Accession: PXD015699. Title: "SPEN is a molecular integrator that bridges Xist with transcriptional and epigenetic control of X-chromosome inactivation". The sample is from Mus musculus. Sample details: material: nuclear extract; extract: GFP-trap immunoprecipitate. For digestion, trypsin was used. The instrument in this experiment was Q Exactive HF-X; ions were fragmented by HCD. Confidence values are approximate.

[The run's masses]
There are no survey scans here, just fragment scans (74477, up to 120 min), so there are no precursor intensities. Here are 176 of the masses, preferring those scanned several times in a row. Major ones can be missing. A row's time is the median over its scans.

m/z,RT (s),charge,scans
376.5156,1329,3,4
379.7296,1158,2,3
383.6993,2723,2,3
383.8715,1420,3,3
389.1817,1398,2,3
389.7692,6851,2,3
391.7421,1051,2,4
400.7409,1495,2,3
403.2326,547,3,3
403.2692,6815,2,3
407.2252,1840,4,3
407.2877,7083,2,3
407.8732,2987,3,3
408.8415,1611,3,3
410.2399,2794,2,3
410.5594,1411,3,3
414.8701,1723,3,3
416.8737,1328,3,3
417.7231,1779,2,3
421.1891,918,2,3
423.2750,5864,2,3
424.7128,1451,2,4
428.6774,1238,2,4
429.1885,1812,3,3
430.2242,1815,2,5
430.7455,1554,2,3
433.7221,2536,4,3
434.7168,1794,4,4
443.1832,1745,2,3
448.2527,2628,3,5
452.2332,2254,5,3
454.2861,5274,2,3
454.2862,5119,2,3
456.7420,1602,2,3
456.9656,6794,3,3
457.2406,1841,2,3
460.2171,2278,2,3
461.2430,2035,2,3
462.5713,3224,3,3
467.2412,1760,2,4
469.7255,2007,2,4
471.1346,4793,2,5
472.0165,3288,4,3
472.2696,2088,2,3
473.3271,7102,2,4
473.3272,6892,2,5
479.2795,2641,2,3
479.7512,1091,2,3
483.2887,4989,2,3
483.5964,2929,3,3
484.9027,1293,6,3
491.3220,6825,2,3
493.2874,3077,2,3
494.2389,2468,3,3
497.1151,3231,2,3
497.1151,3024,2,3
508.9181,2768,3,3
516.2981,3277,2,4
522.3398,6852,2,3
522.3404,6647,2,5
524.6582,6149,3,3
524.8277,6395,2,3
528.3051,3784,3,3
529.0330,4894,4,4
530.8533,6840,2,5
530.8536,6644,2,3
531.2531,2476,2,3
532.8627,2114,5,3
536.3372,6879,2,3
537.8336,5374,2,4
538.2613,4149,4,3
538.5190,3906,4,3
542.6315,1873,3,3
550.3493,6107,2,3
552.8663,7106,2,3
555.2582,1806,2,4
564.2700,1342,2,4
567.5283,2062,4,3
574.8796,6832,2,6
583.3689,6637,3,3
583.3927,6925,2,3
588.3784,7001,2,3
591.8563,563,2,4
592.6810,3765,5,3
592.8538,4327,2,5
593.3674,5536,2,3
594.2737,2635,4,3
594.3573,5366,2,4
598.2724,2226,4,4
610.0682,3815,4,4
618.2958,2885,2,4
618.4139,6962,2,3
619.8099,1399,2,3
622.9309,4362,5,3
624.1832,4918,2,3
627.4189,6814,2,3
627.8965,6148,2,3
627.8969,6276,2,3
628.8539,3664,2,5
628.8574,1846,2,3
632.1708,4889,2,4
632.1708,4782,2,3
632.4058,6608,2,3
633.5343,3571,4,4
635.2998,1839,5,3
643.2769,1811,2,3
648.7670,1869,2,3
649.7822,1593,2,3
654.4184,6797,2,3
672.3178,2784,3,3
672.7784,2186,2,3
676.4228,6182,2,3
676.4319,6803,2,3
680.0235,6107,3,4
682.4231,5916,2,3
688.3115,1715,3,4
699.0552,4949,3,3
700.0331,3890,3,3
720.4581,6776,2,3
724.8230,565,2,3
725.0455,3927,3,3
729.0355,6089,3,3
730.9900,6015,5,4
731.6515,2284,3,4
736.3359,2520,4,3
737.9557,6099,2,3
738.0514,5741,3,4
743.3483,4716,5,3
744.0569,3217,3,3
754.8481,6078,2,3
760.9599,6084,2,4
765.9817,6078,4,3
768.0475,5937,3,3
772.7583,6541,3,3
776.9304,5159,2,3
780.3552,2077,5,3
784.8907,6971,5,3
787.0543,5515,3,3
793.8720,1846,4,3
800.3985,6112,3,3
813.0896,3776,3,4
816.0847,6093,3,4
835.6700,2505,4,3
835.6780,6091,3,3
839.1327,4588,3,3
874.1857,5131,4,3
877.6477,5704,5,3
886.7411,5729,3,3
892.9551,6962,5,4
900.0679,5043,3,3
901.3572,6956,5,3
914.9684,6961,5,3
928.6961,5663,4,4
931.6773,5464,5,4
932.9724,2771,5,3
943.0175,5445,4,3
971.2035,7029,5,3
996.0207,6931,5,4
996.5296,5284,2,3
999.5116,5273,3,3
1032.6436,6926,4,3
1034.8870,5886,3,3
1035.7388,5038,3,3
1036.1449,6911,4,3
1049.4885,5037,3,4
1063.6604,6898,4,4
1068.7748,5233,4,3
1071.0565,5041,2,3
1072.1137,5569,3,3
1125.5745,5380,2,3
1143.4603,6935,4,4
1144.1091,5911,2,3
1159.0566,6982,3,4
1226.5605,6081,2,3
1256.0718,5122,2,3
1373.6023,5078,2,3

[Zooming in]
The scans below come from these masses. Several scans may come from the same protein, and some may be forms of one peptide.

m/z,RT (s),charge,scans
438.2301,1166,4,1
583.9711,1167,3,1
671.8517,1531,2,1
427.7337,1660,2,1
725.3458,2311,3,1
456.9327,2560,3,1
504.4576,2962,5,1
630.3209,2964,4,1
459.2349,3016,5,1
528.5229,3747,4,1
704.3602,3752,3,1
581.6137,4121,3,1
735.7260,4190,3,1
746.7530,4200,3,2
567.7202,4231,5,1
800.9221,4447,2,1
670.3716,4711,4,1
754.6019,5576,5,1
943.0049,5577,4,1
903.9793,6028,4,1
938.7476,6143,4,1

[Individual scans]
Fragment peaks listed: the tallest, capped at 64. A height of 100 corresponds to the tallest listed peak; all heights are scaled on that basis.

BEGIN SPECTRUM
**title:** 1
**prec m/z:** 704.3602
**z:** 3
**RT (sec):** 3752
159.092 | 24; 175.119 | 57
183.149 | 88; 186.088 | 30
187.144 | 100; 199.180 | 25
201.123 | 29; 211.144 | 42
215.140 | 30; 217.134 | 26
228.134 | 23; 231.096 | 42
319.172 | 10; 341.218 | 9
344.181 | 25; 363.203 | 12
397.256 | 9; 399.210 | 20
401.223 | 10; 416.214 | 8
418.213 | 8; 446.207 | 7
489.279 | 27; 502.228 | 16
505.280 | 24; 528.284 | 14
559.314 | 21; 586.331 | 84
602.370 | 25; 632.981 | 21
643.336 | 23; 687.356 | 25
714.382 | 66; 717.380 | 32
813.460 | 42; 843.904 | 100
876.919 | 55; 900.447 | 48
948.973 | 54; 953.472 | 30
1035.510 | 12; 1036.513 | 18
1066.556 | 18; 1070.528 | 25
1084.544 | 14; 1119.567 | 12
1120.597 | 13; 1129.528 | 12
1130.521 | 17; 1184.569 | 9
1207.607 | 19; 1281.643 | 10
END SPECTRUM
What each peak is: 175.119 -> y(1) +R, 399.210 -> y(3) +SH, 643.336 -> y(5) +ML, 714.382 -> y(6) +A, 1070.528 -> y(9) +DQI, 1207.607 -> y(10) +H, 843.904 -> y(15)++, 948.973 -> y(17)++ +PL, 632.981 -> y(17)+++, 215.140 -> b(2) +TL, 900.447 -> b(17)++, 187.144 -> a(2)
Call: TLPLSGSTFHDQIAMLSHR (confidence 99%)

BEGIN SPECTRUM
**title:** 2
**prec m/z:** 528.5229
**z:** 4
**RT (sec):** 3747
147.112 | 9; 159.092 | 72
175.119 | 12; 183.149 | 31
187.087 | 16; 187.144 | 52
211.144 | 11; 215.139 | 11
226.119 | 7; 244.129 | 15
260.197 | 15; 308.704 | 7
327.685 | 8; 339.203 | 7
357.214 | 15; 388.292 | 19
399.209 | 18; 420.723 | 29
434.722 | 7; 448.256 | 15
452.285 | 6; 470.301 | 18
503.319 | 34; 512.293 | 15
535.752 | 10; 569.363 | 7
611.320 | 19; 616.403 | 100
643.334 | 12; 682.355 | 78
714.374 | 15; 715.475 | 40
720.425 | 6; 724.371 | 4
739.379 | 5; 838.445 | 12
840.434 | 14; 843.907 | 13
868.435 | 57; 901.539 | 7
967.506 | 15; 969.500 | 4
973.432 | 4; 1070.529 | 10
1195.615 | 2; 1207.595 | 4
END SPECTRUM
The same neutral mass as scan 1, at another charge and at about the same time. The peaks in common include that scan's b(2), y(1), y(3), y(5), y(6), y(9), y(10) and y(15)++.
What each peak is: 175.119 -> y(1) +R, 399.209 -> y(3) +SH, 512.293 -> y(4) +L, 643.334 -> y(5) +M, 714.374 -> y(6) +A, 1070.529 -> y(9) +DQI, 1207.595 -> y(10) +H, 843.907 -> y(15)++, 215.139 -> b(2) +TL, 187.144 -> a(2)
Call: TLPLSGSTFHDQIAMLSHR (confidence 99%)

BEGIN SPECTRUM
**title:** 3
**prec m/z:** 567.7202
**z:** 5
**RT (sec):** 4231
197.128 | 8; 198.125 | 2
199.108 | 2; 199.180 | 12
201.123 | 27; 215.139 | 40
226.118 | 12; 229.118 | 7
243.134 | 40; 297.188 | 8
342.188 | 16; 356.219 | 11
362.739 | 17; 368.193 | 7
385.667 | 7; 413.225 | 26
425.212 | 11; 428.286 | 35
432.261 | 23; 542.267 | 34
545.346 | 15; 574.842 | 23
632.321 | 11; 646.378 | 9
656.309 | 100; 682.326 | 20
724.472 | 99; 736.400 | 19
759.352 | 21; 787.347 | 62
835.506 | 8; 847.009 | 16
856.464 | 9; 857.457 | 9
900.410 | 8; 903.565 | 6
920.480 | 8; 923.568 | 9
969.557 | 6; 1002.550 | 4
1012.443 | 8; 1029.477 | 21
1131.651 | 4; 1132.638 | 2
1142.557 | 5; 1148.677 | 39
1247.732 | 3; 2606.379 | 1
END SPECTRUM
What each peak is: 428.286 -> y(4), 724.472 -> y(7) +PAK, 362.739 -> y(7)++, 923.568 -> y(9) +AQ, 1148.677 -> y(11) +PQ, 574.842 -> y(11)++, 847.009 -> y(16)++, 342.188 -> b(3) +RNA, 413.225 -> b(4) +A, 542.267 -> b(5) +E, 656.309 -> b(6) +N, 787.347 -> b(7) +M, 1029.477 -> b(9) +LE, 1142.557 -> b(10) +I, 835.506 -> y(8)-NH3, 1131.651 -> y(11)-NH3, 385.667 -> b(7)-NH3++, 1012.443 -> b(9)-NH3, 759.352 -> a(7), 197.128 -> VP internal, 198.125 -> PQ-CO internal, 215.139 -> LE-CO internal, 226.118 -> PQ internal, 243.134 -> LE internal, 356.219 -> LEI internal, 368.193 -> AQPA internal, 425.212 -> PQAQ internal, 432.261 -> GFKV internal
Call: RNAAENMLEILGFKVPQAQPAKPALK (confidence 90%)

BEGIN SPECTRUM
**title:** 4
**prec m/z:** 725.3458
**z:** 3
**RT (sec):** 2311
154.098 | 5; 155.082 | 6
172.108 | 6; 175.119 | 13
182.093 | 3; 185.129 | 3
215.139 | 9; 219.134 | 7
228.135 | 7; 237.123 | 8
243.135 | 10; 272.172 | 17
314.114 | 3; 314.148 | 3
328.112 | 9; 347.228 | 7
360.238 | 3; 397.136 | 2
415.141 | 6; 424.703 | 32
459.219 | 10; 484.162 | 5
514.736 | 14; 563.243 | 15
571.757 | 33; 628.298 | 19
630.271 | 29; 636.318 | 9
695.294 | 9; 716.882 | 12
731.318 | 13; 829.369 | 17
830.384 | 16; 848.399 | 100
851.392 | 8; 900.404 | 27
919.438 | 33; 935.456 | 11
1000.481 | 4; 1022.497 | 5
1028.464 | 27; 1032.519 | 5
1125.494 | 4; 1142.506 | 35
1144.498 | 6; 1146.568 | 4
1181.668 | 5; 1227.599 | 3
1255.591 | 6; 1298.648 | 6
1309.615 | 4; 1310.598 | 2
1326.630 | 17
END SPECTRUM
What each peak is: 219.134 -> y(2) +TV, 347.228 -> y(3) +K, 636.318 -> y(6) +DSS, 848.399 -> y(8) +PD, 424.703 -> y(8)++, 919.438 -> y(9) +A, 1032.519 -> y(10) +L, 1146.568 -> y(11) +N, 243.135 -> b(2) +LE, 829.369 -> b(7), 900.404 -> b(8) +A, 1028.464 -> b(9) +Q, 514.736 -> b(9)++, 1142.506 -> b(10) +N, 571.757 -> b(10)++, 1255.591 -> b(11) +L, 628.298 -> b(11)++, 1326.630 -> b(12) +A, 830.384 -> y(8)-H2O, 563.243 -> b(10)-NH3++, 215.139 -> a(2), 1227.599 -> a(11), 185.129 -> LA internal, 228.135 -> NL internal, 314.148 -> AQN internal, 328.112 -> PDD internal, 630.271 -> PDDSSK internal
Call: LEEREGDAQNLAPDDSSKTV (confidence 99%)

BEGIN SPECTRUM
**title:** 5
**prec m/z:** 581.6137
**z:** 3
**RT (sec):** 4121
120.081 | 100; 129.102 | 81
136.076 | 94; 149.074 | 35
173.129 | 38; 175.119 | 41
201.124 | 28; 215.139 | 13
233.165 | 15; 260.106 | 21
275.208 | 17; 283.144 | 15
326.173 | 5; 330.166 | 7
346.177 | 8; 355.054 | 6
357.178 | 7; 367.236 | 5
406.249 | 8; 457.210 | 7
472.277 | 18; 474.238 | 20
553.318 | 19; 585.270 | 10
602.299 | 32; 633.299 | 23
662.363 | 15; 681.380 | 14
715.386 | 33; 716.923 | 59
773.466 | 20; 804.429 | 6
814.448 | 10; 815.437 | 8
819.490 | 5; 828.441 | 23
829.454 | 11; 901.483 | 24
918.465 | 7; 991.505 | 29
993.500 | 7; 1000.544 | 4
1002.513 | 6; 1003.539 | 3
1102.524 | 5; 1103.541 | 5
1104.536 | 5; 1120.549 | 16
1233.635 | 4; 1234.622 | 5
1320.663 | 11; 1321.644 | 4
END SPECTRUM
What each peak is: 275.208 -> y(2) +KK, 406.249 -> y(3) +M, 553.318 -> y(4) +F, 681.380 -> y(5) +Q, 828.441 -> y(6) +F, 991.505 -> y(7) +Y, 1120.549 -> y(8) +E, 1233.635 -> y(9) +L, 1320.663 -> y(10) +S, 260.106 -> b(2) +MQ, 129.102 -> y(1)-H2O, 330.166 -> SLE internal, 120.081 -> immonium F, 136.076 -> immonium Y
Call: MQYSLEYFQFMKK (confidence 99%)
Probably mixed in: LASIVEQVSVLQNQGR [z=3] - 175.119 -> y(1), 602.299 -> y(5), 715.386 -> y(6), 814.448 -> y(7), 901.483 -> y(8)

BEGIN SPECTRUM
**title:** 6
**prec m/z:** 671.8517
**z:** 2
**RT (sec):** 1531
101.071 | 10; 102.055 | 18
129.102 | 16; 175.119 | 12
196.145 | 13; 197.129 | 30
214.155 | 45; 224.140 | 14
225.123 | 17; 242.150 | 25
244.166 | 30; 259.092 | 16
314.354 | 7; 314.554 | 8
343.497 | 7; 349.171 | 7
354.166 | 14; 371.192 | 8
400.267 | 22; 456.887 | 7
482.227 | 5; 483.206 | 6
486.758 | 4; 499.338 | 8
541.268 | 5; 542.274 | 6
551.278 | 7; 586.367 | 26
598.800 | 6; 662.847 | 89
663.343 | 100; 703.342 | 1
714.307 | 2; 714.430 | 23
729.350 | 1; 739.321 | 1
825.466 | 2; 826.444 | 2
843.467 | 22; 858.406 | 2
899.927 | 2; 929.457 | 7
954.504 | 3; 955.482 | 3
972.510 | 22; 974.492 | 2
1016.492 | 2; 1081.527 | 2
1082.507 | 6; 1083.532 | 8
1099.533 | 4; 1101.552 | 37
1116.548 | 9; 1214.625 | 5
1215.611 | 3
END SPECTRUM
What each peak is: 244.166 -> y(2) +PK, 400.267 -> y(3) +R, 499.338 -> y(4) +V, 586.367 -> y(5) +S, 714.430 -> y(6) +Q, 843.467 -> y(7) +E, 972.510 -> y(8) +E, 486.758 -> y(8)++, 1101.552 -> y(9) +E, 551.278 -> y(9)++, 1214.625 -> y(10) +L, 242.150 -> b(2) +QL, 371.192 -> b(3) +E, 1099.533 -> b(9), 598.800 -> b(10)++ +P, 129.102 -> y(1)-H2O, 825.466 -> y(7)-H2O, 826.444 -> y(7)-NH3, 954.504 -> y(8)-H2O, 955.482 -> y(8)-NH3, 1083.532 -> y(9)-H2O, 542.274 -> y(9)-H2O++, 224.140 -> b(2)-H2O, 225.123 -> b(2)-NH3, 354.166 -> b(3)-NH3, 482.227 -> b(4)-H2O, 483.206 -> b(4)-NH3, 739.321 -> b(6)-H2O, 1081.527 -> b(9)-H2O, 1082.507 -> b(9)-NH3, 541.268 -> b(9)-H2O++, 101.071 -> a(1), 214.155 -> a(2), 662.847 -> precursor-H2O++, 663.343 -> precursor-NH3++, 259.092 -> EE internal, 102.055 -> immonium E
Call: QLEEEQSVRPK (confidence 99%)

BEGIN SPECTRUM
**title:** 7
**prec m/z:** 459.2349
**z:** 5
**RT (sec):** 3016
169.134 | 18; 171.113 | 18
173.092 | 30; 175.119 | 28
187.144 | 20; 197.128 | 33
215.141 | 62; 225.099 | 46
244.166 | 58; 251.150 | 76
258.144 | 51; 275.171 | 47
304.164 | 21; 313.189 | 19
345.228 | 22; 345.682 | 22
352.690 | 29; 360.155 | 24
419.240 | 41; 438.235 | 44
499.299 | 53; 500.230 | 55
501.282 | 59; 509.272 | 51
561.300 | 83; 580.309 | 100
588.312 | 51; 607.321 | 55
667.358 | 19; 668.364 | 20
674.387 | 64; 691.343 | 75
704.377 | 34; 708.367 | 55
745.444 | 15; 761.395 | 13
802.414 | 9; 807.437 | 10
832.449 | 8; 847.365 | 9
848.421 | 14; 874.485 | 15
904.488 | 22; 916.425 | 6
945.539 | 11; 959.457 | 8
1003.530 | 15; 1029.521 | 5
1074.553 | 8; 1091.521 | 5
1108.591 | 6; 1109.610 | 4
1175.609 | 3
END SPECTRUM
What each peak is: 244.166 -> y(2) +PK, 607.321 -> y(5) +PHE, 304.164 -> y(5)++, 704.377 -> y(6) +P, 352.690 -> y(6)++, 761.395 -> y(7) +G, 848.421 -> y(8) +S, 1091.521 -> y(10) +DQ, 225.099 -> b(2) +SH, 500.230 -> b(5) +GFA, 847.365 -> b(8) +AEF, 959.457 -> y(9)-NH3
Call: SHGFAAEFKLIDQSGPPHEPK (confidence 90%)
Probably mixed in: HYRLYVIYKVPQVR [z=4] - 175.119 -> y(1), 499.299 -> y(4), 832.449 -> b(6), 945.539 -> b(7), 1108.591 -> b(8)

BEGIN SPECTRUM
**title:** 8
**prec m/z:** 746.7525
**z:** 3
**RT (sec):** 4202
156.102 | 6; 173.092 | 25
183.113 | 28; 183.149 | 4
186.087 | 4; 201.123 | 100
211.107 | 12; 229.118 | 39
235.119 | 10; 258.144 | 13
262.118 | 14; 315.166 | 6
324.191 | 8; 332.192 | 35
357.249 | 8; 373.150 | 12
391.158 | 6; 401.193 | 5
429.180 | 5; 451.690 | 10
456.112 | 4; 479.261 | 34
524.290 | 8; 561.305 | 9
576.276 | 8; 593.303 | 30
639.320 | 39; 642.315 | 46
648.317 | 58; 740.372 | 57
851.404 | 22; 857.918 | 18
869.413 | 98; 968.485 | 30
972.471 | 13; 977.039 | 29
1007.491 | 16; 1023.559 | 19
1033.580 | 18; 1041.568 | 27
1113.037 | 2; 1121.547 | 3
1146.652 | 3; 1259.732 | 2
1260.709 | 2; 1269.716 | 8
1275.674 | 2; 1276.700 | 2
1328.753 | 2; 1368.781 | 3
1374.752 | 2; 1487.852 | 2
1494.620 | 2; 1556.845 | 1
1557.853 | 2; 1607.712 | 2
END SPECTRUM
What each peak is: 357.249 -> y(3) +PLK, 1269.716 -> y(11), 1368.781 -> y(12) +V, 977.039 -> y(18)++, 1033.580 -> y(19)++ +L, 173.092 -> b(2) +TA, 593.303 -> b(12)++
Call: TALGDIGNKVSEELQARVPLK (confidence 90%)

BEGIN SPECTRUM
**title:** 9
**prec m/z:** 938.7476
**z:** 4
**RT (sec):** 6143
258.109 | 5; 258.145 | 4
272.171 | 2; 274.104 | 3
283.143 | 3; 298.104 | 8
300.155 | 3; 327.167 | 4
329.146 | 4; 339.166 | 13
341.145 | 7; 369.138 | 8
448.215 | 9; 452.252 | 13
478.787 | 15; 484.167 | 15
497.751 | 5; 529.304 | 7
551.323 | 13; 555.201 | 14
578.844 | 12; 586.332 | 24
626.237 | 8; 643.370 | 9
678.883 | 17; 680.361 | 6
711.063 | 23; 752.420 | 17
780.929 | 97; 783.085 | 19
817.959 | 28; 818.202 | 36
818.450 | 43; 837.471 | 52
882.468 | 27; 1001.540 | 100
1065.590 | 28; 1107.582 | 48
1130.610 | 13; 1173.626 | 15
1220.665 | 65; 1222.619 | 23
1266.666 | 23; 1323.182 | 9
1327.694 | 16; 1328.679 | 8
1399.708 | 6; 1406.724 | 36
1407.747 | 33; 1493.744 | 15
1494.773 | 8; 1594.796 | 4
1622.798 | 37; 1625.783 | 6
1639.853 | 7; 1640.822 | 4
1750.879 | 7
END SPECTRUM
What each peak is: 478.787 -> y(9)++, 529.304 -> y(10)++ +T, 578.844 -> y(11)++ +V, 643.370 -> y(12)++ +E, 678.883 -> y(13)++ +A, 752.420 -> y(14)++ +F, 780.929 -> y(15)++ +G, 837.471 -> y(16)++ +L, 1001.540 -> y(19)++ +AEQ, 1065.590 -> y(20)++ +K, 1173.626 -> y(22)++ +SE, 1266.666 -> y(24)++ +GE, 1323.182 -> y(25)++ +I, 882.468 -> y(25)+++, 298.104 -> b(3) +[Gln->pyro-Glu]-QDA, 369.138 -> b(4) +A, 484.167 -> b(5) +D, 555.201 -> b(6) +A, 626.237 -> b(7) +A, 448.215 -> b(9)++ +LR, 497.751 -> b(10)++ +V, 1107.582 -> b(11) +L, 1220.665 -> b(12) +I, 1406.724 -> b(14) +GE, 1493.744 -> b(15) +S, 1622.798 -> b(16) +E, 1750.879 -> b(17) +K, 341.145 -> a(4), 258.109 -> EQ internal, 258.145 -> EK internal, 274.104 -> GES internal, 300.155 -> IGE internal, 329.146 -> AEQ internal
Call: [Gln->pyro-Glu]-QDAADAALRVLIGESEKAEQLGFAEVTPVTGASLRR (confidence 99%)

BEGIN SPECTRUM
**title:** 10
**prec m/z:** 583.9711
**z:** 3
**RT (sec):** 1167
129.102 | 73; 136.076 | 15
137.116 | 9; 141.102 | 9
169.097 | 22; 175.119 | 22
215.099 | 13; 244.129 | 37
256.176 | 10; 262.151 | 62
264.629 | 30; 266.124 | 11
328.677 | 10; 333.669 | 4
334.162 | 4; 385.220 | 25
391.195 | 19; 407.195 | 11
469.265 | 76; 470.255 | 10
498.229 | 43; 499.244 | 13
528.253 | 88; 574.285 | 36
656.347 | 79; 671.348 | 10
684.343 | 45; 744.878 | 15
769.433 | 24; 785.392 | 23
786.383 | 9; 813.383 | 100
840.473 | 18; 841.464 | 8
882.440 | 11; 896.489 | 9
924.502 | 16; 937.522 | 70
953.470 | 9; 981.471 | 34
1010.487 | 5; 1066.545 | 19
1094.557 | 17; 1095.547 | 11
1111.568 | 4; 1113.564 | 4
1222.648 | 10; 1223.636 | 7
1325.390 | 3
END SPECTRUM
What each peak is: 175.119 -> y(1) +R, 262.151 -> y(2) +S, 391.195 -> y(3) +E, 528.253 -> y(4) +H, 264.629 -> y(4)++, 656.347 -> y(5) +K, 328.677 -> y(5)++, 769.433 -> y(6) +I, 840.473 -> y(7) +A, 937.522 -> y(8) +P, 469.265 -> y(8)++, 256.176 -> b(2) +RV, 385.220 -> b(3) +E, 684.343 -> b(6) +NGQ, 813.383 -> b(7) +E, 407.195 -> b(7)++, 981.471 -> b(9) +PA, 1094.557 -> b(10) +I, 1222.648 -> b(11) +K, 744.878 -> b(13)++ +HE, 333.669 -> b(6)-H2O++, 334.162 -> b(6)-NH3++, 671.348 -> b(12)-H2O++, 785.392 -> a(7), 141.102 -> PA-CO internal, 169.097 -> PA internal
Call: RVENGQEPAIKHESR (confidence 99%)

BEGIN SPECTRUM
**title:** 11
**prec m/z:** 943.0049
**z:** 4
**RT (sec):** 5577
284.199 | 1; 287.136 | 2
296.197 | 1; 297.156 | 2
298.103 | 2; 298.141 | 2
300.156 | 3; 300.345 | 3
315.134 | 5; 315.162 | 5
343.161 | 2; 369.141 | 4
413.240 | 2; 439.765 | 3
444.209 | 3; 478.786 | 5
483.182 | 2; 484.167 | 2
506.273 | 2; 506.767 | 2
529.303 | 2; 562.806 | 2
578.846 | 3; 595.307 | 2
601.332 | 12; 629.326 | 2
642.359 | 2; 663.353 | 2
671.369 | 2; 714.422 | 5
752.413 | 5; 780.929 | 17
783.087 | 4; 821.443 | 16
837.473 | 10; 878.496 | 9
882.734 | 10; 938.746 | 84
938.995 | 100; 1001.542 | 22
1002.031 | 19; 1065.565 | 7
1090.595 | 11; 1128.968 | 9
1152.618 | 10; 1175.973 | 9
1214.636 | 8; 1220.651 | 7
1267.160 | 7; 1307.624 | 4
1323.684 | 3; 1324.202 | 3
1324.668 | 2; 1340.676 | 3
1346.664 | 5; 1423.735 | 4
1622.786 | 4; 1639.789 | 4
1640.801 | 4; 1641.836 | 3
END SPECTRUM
Against scan 9, this peptide measures about 17.03 Da heavier. Recurring here: that scan's y(9)++, y(10)++, y(11)++, y(14)++, y(15)++, y(16)++ and y(19)++. Shifted by that mass, divided by the ion's charge: scan 9's b(3) to 315.134, b(10)++ to 506.273, b(14) to 1423.735.
What each peak is: 478.786 -> y(9)++, 529.303 -> y(10)++ +T, 578.846 -> y(11)++ +V, 752.413 -> y(14)++ +FAE, 780.929 -> y(15)++ +G, 837.473 -> y(16)++ +L, 601.332 -> y(17)+++ +Q, 1001.542 -> y(19)++ +AE, 1175.973 -> y(34)+++, 315.134 -> b(3) +QDA, 506.273 -> b(10)++, 562.806 -> b(11)++ +L, 1423.735 -> b(14) +IGE, 642.359 -> y(6)-NH3, 298.103 -> b(3)-NH3, 369.141 -> b(4)-NH3, 483.182 -> b(5)-H2O, 484.167 -> b(5)-NH3, 1220.651 -> b(12)-NH3, 1622.786 -> b(16)-NH3, 287.136 -> a(3), 938.746 -> precursor-NH3++++, 284.199 -> LIG internal, 300.156 -> IGE internal, 413.240 -> LIGE internal, 938.995 -> precursor-NH3++++ isotope
Call: QDAADAALRVLIGESEKAEQLGFAEVTPVTGASLRR (confidence 90%)

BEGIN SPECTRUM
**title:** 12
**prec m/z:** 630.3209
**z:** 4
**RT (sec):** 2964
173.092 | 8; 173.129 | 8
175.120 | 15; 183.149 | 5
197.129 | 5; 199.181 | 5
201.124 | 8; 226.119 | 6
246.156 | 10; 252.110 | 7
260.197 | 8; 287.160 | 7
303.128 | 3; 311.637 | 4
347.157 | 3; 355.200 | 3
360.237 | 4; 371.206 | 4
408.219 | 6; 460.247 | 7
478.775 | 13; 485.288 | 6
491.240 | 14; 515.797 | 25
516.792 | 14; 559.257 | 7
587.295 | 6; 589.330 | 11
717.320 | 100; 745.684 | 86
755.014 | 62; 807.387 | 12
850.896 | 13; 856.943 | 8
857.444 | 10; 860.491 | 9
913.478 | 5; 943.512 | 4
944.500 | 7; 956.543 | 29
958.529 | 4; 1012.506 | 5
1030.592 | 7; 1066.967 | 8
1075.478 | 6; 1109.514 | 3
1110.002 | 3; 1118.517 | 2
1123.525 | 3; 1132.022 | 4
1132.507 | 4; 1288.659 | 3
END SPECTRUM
What each peak is: 175.120 -> y(1) +R, 491.240 -> y(4) +AMN, 860.491 -> y(7) +KIQ, 1030.592 -> y(9) +GL, 515.797 -> y(9)++, 1288.659 -> y(11) +EE, 856.943 -> y(15)++, 913.478 -> y(16)++ +L, 252.110 -> b(2) +HN, 311.637 -> b(5)++ +NQQ, 347.157 -> b(6)++ +A, 559.257 -> b(10)++, 956.543 -> y(8)-NH3, 478.775 -> y(8)-NH3++, 303.128 -> b(5)-NH3++, 857.444 -> y(15)++ isotope
Call: HNNQQALSHSIEEGLKIQAMNR (confidence 90%)

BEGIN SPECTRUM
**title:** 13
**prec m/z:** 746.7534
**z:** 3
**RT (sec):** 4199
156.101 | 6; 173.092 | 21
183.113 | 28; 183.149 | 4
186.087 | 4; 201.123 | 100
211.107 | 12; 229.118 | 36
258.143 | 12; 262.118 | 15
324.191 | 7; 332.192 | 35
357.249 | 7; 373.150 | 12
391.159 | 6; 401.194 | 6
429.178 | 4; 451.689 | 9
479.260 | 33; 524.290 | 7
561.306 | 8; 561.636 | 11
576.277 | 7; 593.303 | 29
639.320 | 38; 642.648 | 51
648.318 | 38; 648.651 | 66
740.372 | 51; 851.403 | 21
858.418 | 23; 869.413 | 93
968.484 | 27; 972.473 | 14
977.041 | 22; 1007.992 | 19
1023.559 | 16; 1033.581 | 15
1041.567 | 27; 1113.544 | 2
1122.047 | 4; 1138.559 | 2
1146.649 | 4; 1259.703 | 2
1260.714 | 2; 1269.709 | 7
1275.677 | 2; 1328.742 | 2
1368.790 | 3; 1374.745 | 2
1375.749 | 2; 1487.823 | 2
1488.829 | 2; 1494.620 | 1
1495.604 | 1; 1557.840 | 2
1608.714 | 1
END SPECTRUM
Same precursor as scan 8 and at about the same time. The peaks in common include scan 8's b(2), b(12)++, y(3), y(11), y(12), y(18)++ and y(19)++.
What each peak is: 357.249 -> y(3) +PLK, 1269.709 -> y(11), 1368.790 -> y(12) +V, 977.041 -> y(18)++, 1033.581 -> y(19)++ +L, 173.092 -> b(2) +TA, 593.303 -> b(12)++
Call: TALGDIGNKVSEELQARVPLK (confidence 90%)

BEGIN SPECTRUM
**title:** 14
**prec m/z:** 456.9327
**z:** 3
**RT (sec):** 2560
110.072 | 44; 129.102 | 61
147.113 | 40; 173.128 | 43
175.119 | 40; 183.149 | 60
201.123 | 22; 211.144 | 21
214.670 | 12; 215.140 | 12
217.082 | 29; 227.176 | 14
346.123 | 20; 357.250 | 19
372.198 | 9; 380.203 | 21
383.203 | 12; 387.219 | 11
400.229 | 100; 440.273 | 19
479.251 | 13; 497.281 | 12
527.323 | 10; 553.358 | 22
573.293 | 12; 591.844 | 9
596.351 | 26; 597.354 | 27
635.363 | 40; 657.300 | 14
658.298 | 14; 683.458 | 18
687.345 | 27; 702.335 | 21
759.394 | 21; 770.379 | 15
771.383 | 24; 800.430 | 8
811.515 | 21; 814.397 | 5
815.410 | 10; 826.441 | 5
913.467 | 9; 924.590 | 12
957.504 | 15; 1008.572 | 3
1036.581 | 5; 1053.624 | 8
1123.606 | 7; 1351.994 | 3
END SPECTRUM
What each peak is: 147.113 -> y(1) +K, 357.250 -> y(3) +PL, 683.458 -> y(6) +ARV, 811.515 -> y(7) +Q, 924.590 -> y(8) +L, 1053.624 -> y(9) +E, 527.323 -> y(9)++, 591.844 -> y(10)++ +E, 635.363 -> y(11)++ +S, 913.467 -> b(8), 129.102 -> y(1)-H2O
Call: VSEELQARVPLK (confidence 99%)

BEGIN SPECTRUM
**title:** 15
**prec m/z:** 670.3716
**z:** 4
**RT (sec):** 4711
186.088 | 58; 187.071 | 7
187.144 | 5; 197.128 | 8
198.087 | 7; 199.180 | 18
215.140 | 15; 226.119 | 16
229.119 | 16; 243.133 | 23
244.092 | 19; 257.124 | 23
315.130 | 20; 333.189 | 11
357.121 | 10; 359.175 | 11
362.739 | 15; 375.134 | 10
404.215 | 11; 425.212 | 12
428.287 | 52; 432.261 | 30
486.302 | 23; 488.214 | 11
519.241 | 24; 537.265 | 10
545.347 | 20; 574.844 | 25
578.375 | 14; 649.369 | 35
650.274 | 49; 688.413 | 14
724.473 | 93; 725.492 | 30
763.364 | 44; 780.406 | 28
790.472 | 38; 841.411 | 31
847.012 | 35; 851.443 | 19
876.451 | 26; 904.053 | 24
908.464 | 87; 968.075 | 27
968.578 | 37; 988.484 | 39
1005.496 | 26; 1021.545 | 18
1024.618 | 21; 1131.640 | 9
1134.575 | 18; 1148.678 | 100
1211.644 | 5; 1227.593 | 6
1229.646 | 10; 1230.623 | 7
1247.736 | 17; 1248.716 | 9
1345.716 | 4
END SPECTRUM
Relative to scan 3, the neutral mass is about 156.11 Da lighter. The peaks in common include that scan's y(4), y(7), y(7)++, y(11), y(11)++ and y(16)++. Shifted by that mass: that scan's b(3) to 186.088 (b(2) here), b(4) to 257.124 (b(3) here).
What each peak is: 428.287 -> y(4), 724.473 -> y(7) +PAK, 362.739 -> y(7)++, 1148.678 -> y(11), 574.844 -> y(11)++, 790.472 -> y(15)++, 847.012 -> y(16)++ +L, 968.075 -> y(18)++ +EI, 1024.618 -> y(19)++ +L, 186.088 -> b(2) +NA, 257.124 -> b(3) +A, 315.130 -> AEN internal, 357.121 -> ENM-H2O internal, 359.175 -> NML internal, 375.134 -> ENM internal, 425.212 -> PQAQ internal, 432.261 -> GFKV internal, 488.214 -> ENML internal, 968.578 -> y(18)++ isotope
Call: NAAENMLEILGFKVPQAQPAKPALK (confidence 90%)
Probably mixed in: EKVGEVTYVELLMDAEGK [z=3] - 404.215 -> y(4), 519.241 -> y(5), 763.364 -> y(7), 876.451 -> y(8), 1005.496 -> y(9), 1134.575 -> b(10)

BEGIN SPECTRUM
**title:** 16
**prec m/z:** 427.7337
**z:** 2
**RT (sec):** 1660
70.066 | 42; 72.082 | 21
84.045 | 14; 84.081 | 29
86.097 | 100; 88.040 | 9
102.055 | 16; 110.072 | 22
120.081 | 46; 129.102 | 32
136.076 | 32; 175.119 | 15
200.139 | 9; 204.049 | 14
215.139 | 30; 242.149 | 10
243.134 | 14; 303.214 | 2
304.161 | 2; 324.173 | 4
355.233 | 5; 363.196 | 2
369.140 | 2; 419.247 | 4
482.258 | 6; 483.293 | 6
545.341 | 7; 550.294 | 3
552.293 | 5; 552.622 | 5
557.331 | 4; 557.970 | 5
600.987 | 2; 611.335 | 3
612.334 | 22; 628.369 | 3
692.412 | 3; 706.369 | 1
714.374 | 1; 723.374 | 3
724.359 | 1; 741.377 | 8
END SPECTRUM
What each peak is: 242.149 -> y(2) +GR[Label:13C(6)15N(4)], 355.233 -> y(3) +L, 483.293 -> y(4) +Q, 612.334 -> y(5) +E, 741.377 -> y(6) +E, 243.134 -> b(2) +LE, 215.139 -> a(2), 84.045 -> immonium E-H2O, 86.097 -> immonium L/I, 102.055 -> immonium E
Call: LEEQLGR[Label:13C(6)15N(4)] (confidence 90%)

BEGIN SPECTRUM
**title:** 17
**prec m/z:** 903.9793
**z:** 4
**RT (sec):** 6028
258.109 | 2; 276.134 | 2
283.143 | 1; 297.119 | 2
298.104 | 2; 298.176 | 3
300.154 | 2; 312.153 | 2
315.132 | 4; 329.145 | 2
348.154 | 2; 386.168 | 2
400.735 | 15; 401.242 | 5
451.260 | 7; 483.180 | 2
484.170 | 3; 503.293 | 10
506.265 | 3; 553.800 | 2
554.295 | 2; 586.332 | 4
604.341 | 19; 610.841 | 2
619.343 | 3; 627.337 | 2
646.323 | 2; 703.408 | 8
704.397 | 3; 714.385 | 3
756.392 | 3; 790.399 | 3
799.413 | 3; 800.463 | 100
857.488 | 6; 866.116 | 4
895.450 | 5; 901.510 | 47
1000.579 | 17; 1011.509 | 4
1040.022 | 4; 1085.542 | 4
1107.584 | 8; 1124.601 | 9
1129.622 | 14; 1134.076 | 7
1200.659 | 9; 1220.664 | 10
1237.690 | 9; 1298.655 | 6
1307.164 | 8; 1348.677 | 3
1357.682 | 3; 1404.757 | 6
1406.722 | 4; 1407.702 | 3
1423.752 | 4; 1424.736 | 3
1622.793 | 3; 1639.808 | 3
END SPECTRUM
Against scan 11, this peptide measures about 156.10 Da lighter. The peaks in common include that scan's b(3), b(10)++ and b(14). Moved by the same mass, divided by the ion's charge: that scan's y(9)++ to 400.735 (y(8)++ here), y(10)++ to 451.260 (y(9)++ here).
What each peak is: 503.293 -> y(5), 604.341 -> y(6) +T, 703.408 -> y(7) +V, 800.463 -> y(8) +P, 400.735 -> y(8)++, 901.510 -> y(9) +T, 451.260 -> y(9)++, 1000.579 -> y(10) +V, 1129.622 -> y(11) +E, 1200.659 -> y(12) +A, 1404.757 -> y(14) +GF, 315.132 -> b(3) +QDA, 386.168 -> b(4) +A, 506.265 -> b(10)++, 1124.601 -> b(11) +L, 1237.690 -> b(12) +I, 619.343 -> b(12)++, 1423.752 -> b(14) +GE, 1307.164 -> b(25)++, 586.332 -> y(6)-H2O, 297.119 -> b(3)-H2O, 298.104 -> b(3)-NH3, 483.180 -> b(5)-H2O, 484.170 -> b(5)-NH3, 1107.584 -> b(11)-NH3, 553.800 -> b(11)-H2O++, 554.295 -> b(11)-NH3++, 1220.664 -> b(12)-NH3, 610.841 -> b(12)-NH3++, 1406.722 -> b(14)-NH3, 1622.793 -> b(16)-NH3, 1040.022 -> b(20)-NH3++, 1298.655 -> b(25)-NH3++, 258.109 -> EQ internal, 276.134 -> GFA internal, 298.176 -> VTP internal, 300.154 -> IGE internal, 329.145 -> AEQ internal, 348.154 -> FAE internal
Call: QDAADAALRVLIGESEKAEQLGFAEVTPVTGASLR (confidence 90%)

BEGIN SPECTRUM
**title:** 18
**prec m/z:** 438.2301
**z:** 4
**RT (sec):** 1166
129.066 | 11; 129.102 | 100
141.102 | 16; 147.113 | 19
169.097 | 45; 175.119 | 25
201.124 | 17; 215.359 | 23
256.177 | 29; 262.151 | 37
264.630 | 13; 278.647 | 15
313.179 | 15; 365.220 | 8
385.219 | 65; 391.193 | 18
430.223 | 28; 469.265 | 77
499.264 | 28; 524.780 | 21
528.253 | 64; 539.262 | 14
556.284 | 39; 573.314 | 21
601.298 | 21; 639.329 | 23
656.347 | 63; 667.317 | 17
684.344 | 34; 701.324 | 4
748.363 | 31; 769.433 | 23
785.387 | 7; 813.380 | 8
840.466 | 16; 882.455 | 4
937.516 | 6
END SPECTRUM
Same neutral mass as scan 10, at another charge and at about the same time. Shared peaks include scan 10's y(3), y(4), y(4)++, y(5), y(6), y(7), y(8) and y(8)++.
What each peak is: 175.119 -> y(1) +R, 262.151 -> y(2) +S, 391.193 -> y(3) +E, 528.253 -> y(4) +H, 264.630 -> y(4)++, 656.347 -> y(5) +K, 769.433 -> y(6) +I, 840.466 -> y(7) +A, 937.516 -> y(8) +P, 469.265 -> y(8)++, 313.179 -> y(8)+++, 256.177 -> b(2) +RV, 385.219 -> b(3) +E, 499.264 -> b(4) +N, 556.284 -> b(5) +G, 278.647 -> b(5)++, 684.344 -> b(6) +Q, 813.380 -> b(7) +E, 524.780 -> y(9)-H2O++, 539.262 -> b(5)-NH3, 667.317 -> b(6)-NH3, 785.387 -> a(7), 141.102 -> PA-CO internal, 169.097 -> PA internal
Call: RVENGQEPAIKHESR (confidence 99%)

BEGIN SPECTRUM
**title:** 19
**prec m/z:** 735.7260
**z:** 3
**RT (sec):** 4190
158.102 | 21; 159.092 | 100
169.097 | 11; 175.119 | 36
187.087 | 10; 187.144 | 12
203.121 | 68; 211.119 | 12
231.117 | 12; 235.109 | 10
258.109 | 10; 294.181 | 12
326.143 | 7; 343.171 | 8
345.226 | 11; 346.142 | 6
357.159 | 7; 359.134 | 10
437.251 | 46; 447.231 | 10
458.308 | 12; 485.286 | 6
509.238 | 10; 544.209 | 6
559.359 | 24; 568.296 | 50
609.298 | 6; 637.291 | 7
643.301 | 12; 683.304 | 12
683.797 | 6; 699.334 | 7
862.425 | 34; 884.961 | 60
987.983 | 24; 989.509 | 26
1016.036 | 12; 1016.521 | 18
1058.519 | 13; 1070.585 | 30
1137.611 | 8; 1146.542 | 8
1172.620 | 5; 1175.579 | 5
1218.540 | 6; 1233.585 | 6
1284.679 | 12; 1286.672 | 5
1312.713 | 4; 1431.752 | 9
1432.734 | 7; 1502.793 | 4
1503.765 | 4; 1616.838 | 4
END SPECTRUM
What each peak is: 175.119 -> y(1) +R, 437.251 -> y(3) +VY, 609.298 -> y(5) +GD, 447.231 -> y(7)++ +RQ, 568.296 -> y(9)++ +LE, 989.509 -> y(17)++, 343.171 -> b(3) +ARD, 1070.585 -> b(10), 1312.713 -> b(12) +LE, 884.961 -> b(16)++, 1016.036 -> b(18)++ +VY, 1233.585 -> y(10)-NH3, 211.119 -> b(2)-NH3, 326.143 -> b(3)-NH3
Call: ARDVTSVLIDLERQGDVYR (confidence 90%)

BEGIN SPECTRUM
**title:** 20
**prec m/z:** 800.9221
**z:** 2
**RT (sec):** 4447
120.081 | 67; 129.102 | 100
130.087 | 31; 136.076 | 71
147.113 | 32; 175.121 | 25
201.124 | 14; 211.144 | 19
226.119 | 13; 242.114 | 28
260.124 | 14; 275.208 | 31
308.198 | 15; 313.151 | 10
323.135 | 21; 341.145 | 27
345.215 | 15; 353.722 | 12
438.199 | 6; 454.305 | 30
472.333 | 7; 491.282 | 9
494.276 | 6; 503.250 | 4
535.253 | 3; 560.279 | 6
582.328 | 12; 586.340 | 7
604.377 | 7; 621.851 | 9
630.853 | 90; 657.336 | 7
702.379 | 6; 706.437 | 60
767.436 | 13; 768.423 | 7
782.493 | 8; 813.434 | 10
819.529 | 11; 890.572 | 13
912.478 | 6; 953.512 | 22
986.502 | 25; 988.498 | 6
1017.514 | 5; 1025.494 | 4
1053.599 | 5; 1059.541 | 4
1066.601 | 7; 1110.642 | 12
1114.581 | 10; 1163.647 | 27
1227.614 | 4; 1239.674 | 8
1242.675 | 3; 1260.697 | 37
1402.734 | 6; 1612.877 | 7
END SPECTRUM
What each peak is: 147.113 -> y(1) +K, 275.208 -> y(2) +K, 491.282 -> y(4) +TD, 767.436 -> y(6) +YL, 953.512 -> y(7) +W, 1066.601 -> y(8) +I, 1163.647 -> y(9) +P, 582.328 -> y(9)++, 1260.697 -> y(10) +P, 630.853 -> y(10)++, 341.145 -> b(4), 438.199 -> b(5) +P, 535.253 -> b(6) +P, 129.102 -> y(1)-H2O, 130.087 -> y(1)-NH3, 1242.675 -> y(10)-H2O, 621.851 -> y(10)-H2O++, 323.135 -> b(4)-H2O, 313.151 -> a(4), 211.144 -> PI internal, 308.198 -> PPI internal, 494.276 -> PPIW internal, 657.336 -> PPIWY internal, 136.076 -> immonium Y
Call: [Gln->pyro-Glu]-QGATPPIWYLTDKK (confidence 99%)

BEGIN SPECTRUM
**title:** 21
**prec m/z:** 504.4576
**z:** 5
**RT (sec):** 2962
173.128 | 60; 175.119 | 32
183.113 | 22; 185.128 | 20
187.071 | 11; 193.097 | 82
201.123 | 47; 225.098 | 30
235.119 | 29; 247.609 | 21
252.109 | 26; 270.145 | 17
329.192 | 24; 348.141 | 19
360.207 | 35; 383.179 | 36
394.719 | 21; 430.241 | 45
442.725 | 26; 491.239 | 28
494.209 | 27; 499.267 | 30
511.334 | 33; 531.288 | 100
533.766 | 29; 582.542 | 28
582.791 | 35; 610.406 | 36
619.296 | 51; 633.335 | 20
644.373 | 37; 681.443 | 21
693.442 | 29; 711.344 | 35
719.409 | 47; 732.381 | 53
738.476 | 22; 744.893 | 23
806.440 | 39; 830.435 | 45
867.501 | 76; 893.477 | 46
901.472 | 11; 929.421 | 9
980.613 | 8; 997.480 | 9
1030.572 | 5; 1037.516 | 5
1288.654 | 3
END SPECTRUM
Same neutral mass as scan 12, in a different charge state and at about the same time. Recurring here: that scan's b(2), y(1), y(4), y(9) and y(11).
What each peak is: 175.119 -> y(1) +R, 491.239 -> y(4) +AMN, 619.296 -> y(5) +Q, 732.381 -> y(6) +I, 1030.572 -> y(9) +GLK, 1288.654 -> y(11) +EE, 744.893 -> y(13)++ +SI, 252.109 -> b(2) +HN, 494.209 -> b(4) +NQ, 247.609 -> b(4)++, 348.141 -> b(3)-H2O
Call: HNNQQALSHSIEEGLKIQAMNR (confidence 90%)

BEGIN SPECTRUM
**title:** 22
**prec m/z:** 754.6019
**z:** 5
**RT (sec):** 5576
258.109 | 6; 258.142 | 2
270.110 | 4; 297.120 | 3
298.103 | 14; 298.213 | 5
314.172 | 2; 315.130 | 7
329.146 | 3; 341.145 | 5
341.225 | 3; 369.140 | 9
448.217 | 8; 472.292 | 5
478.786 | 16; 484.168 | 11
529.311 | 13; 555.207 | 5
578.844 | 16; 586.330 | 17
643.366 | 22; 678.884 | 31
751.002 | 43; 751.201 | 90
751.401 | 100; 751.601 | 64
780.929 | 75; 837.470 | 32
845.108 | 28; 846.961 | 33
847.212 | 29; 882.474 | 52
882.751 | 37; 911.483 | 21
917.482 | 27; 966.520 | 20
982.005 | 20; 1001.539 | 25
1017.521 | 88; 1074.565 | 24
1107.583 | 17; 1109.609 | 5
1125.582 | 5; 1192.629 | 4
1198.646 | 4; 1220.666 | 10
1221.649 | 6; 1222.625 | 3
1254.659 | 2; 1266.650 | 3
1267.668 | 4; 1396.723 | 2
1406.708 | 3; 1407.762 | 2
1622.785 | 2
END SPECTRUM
The same neutral mass as scan 11, at another charge and at about the same time. Recurring here: that scan's b(3), y(9)++, y(10)++, y(11)++, y(15)++, y(16)++ and y(19)++.
What each peak is: 478.786 -> y(9)++, 529.311 -> y(10)++ +T, 578.844 -> y(11)++ +V, 643.366 -> y(12)++ +E, 678.884 -> y(13)++ +A, 780.929 -> y(15)++ +GF, 837.470 -> y(16)++ +L, 1001.539 -> y(19)++ +AEQ, 1266.650 -> y(24)++, 882.474 -> y(25)+++ +I, 315.130 -> b(3) +QDA, 297.120 -> b(3)-H2O, 298.103 -> b(3)-NH3, 369.140 -> b(4)-NH3, 484.168 -> b(5)-NH3, 555.207 -> b(6)-NH3, 448.217 -> b(9)-NH3++, 1107.583 -> b(11)-NH3, 1220.666 -> b(12)-NH3, 751.002 -> precursor-H2O^5, 751.201 -> precursor-NH3^5, 258.109 -> EQ internal, 329.146 -> AEQ internal, 751.401 -> precursor-NH3^5 isotope, 751.601 -> precursor-NH3^5 2nd isotope
Call: QDAADAALRVLIGESEKAEQLGFAEVTPVTGASLRR (confidence 90%)

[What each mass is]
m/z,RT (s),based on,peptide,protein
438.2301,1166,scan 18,RVENGQEPAIKHESR,Adar
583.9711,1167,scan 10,RVENGQEPAIKHESR,Adar
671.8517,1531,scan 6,QLEEEQSVRPK,Ccnb1
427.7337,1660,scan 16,LEEQLGR[Label:13C(6)15N(4)],Coro1b
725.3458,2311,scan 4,LEEREGDAQNLAPDDSSKTV,Chaf1b
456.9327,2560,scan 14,VSEELQARVPLK,Ccnb1
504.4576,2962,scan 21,HNNQQALSHSIEEGLKIQAMNR,Rnf2
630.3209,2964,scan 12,HNNQQALSHSIEEGLKIQAMNR,Rnf2
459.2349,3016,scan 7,SHGFAAEFKLIDQSGPPHEPK,Adar
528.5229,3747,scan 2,TLPLSGSTFHDQIAMLSHR,Adar
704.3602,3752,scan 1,TLPLSGSTFHDQIAMLSHR,Adar
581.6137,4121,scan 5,MQYSLEYFQFMKK,Usp9x
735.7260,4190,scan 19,ARDVTSVLIDLERQGDVYR,Adar
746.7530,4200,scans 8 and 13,TALGDIGNKVSEELQARVPLK,Ccnb1
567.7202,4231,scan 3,RNAAENMLEILGFKVPQAQPAKPALK,Stau1
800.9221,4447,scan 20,[Gln->pyro-Glu]-QGATPPIWYLTDKK,Adar
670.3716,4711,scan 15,NAAENMLEILGFKVPQAQPAKPALK,Stau1
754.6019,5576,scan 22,QDAADAALRVLIGESEKAEQLGFAEVTPVTGASLRR,Adar
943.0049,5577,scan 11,QDAADAALRVLIGESEKAEQLGFAEVTPVTGASLRR,Adar
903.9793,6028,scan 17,QDAADAALRVLIGESEKAEQLGFAEVTPVTGASLR,Adar
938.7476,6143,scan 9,[Gln->pyro-Glu]-QDAADAALRVLIGESEKAEQLGFAEVTPVTGASLRR,Adar

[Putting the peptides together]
- Scans 1, 2, 7, 9, 10, 11, 17, 18, 19, 20 and 22: 7 peptides of Double-stranded RNA-specific adenosine deaminase (Adar, Q99MU3). These scans cover residues 280-312, 361-375, 686-706, 731-766 and 781-799 of its 1178 residues.
- Scans 3 and 15: 2 peptides of Double-stranded RNA-binding protein Staufen homolog 1 (Stau1, Q9Z108). These scans cover residues 252-277 of its 487 residues.
- Scans 6, 8, 13 and 14: 3 peptides of G2/mitotic-specific cyclin-B1 (Ccnb1, P24860). These scans cover residues 43-63 and 177-187 of its 430 residues.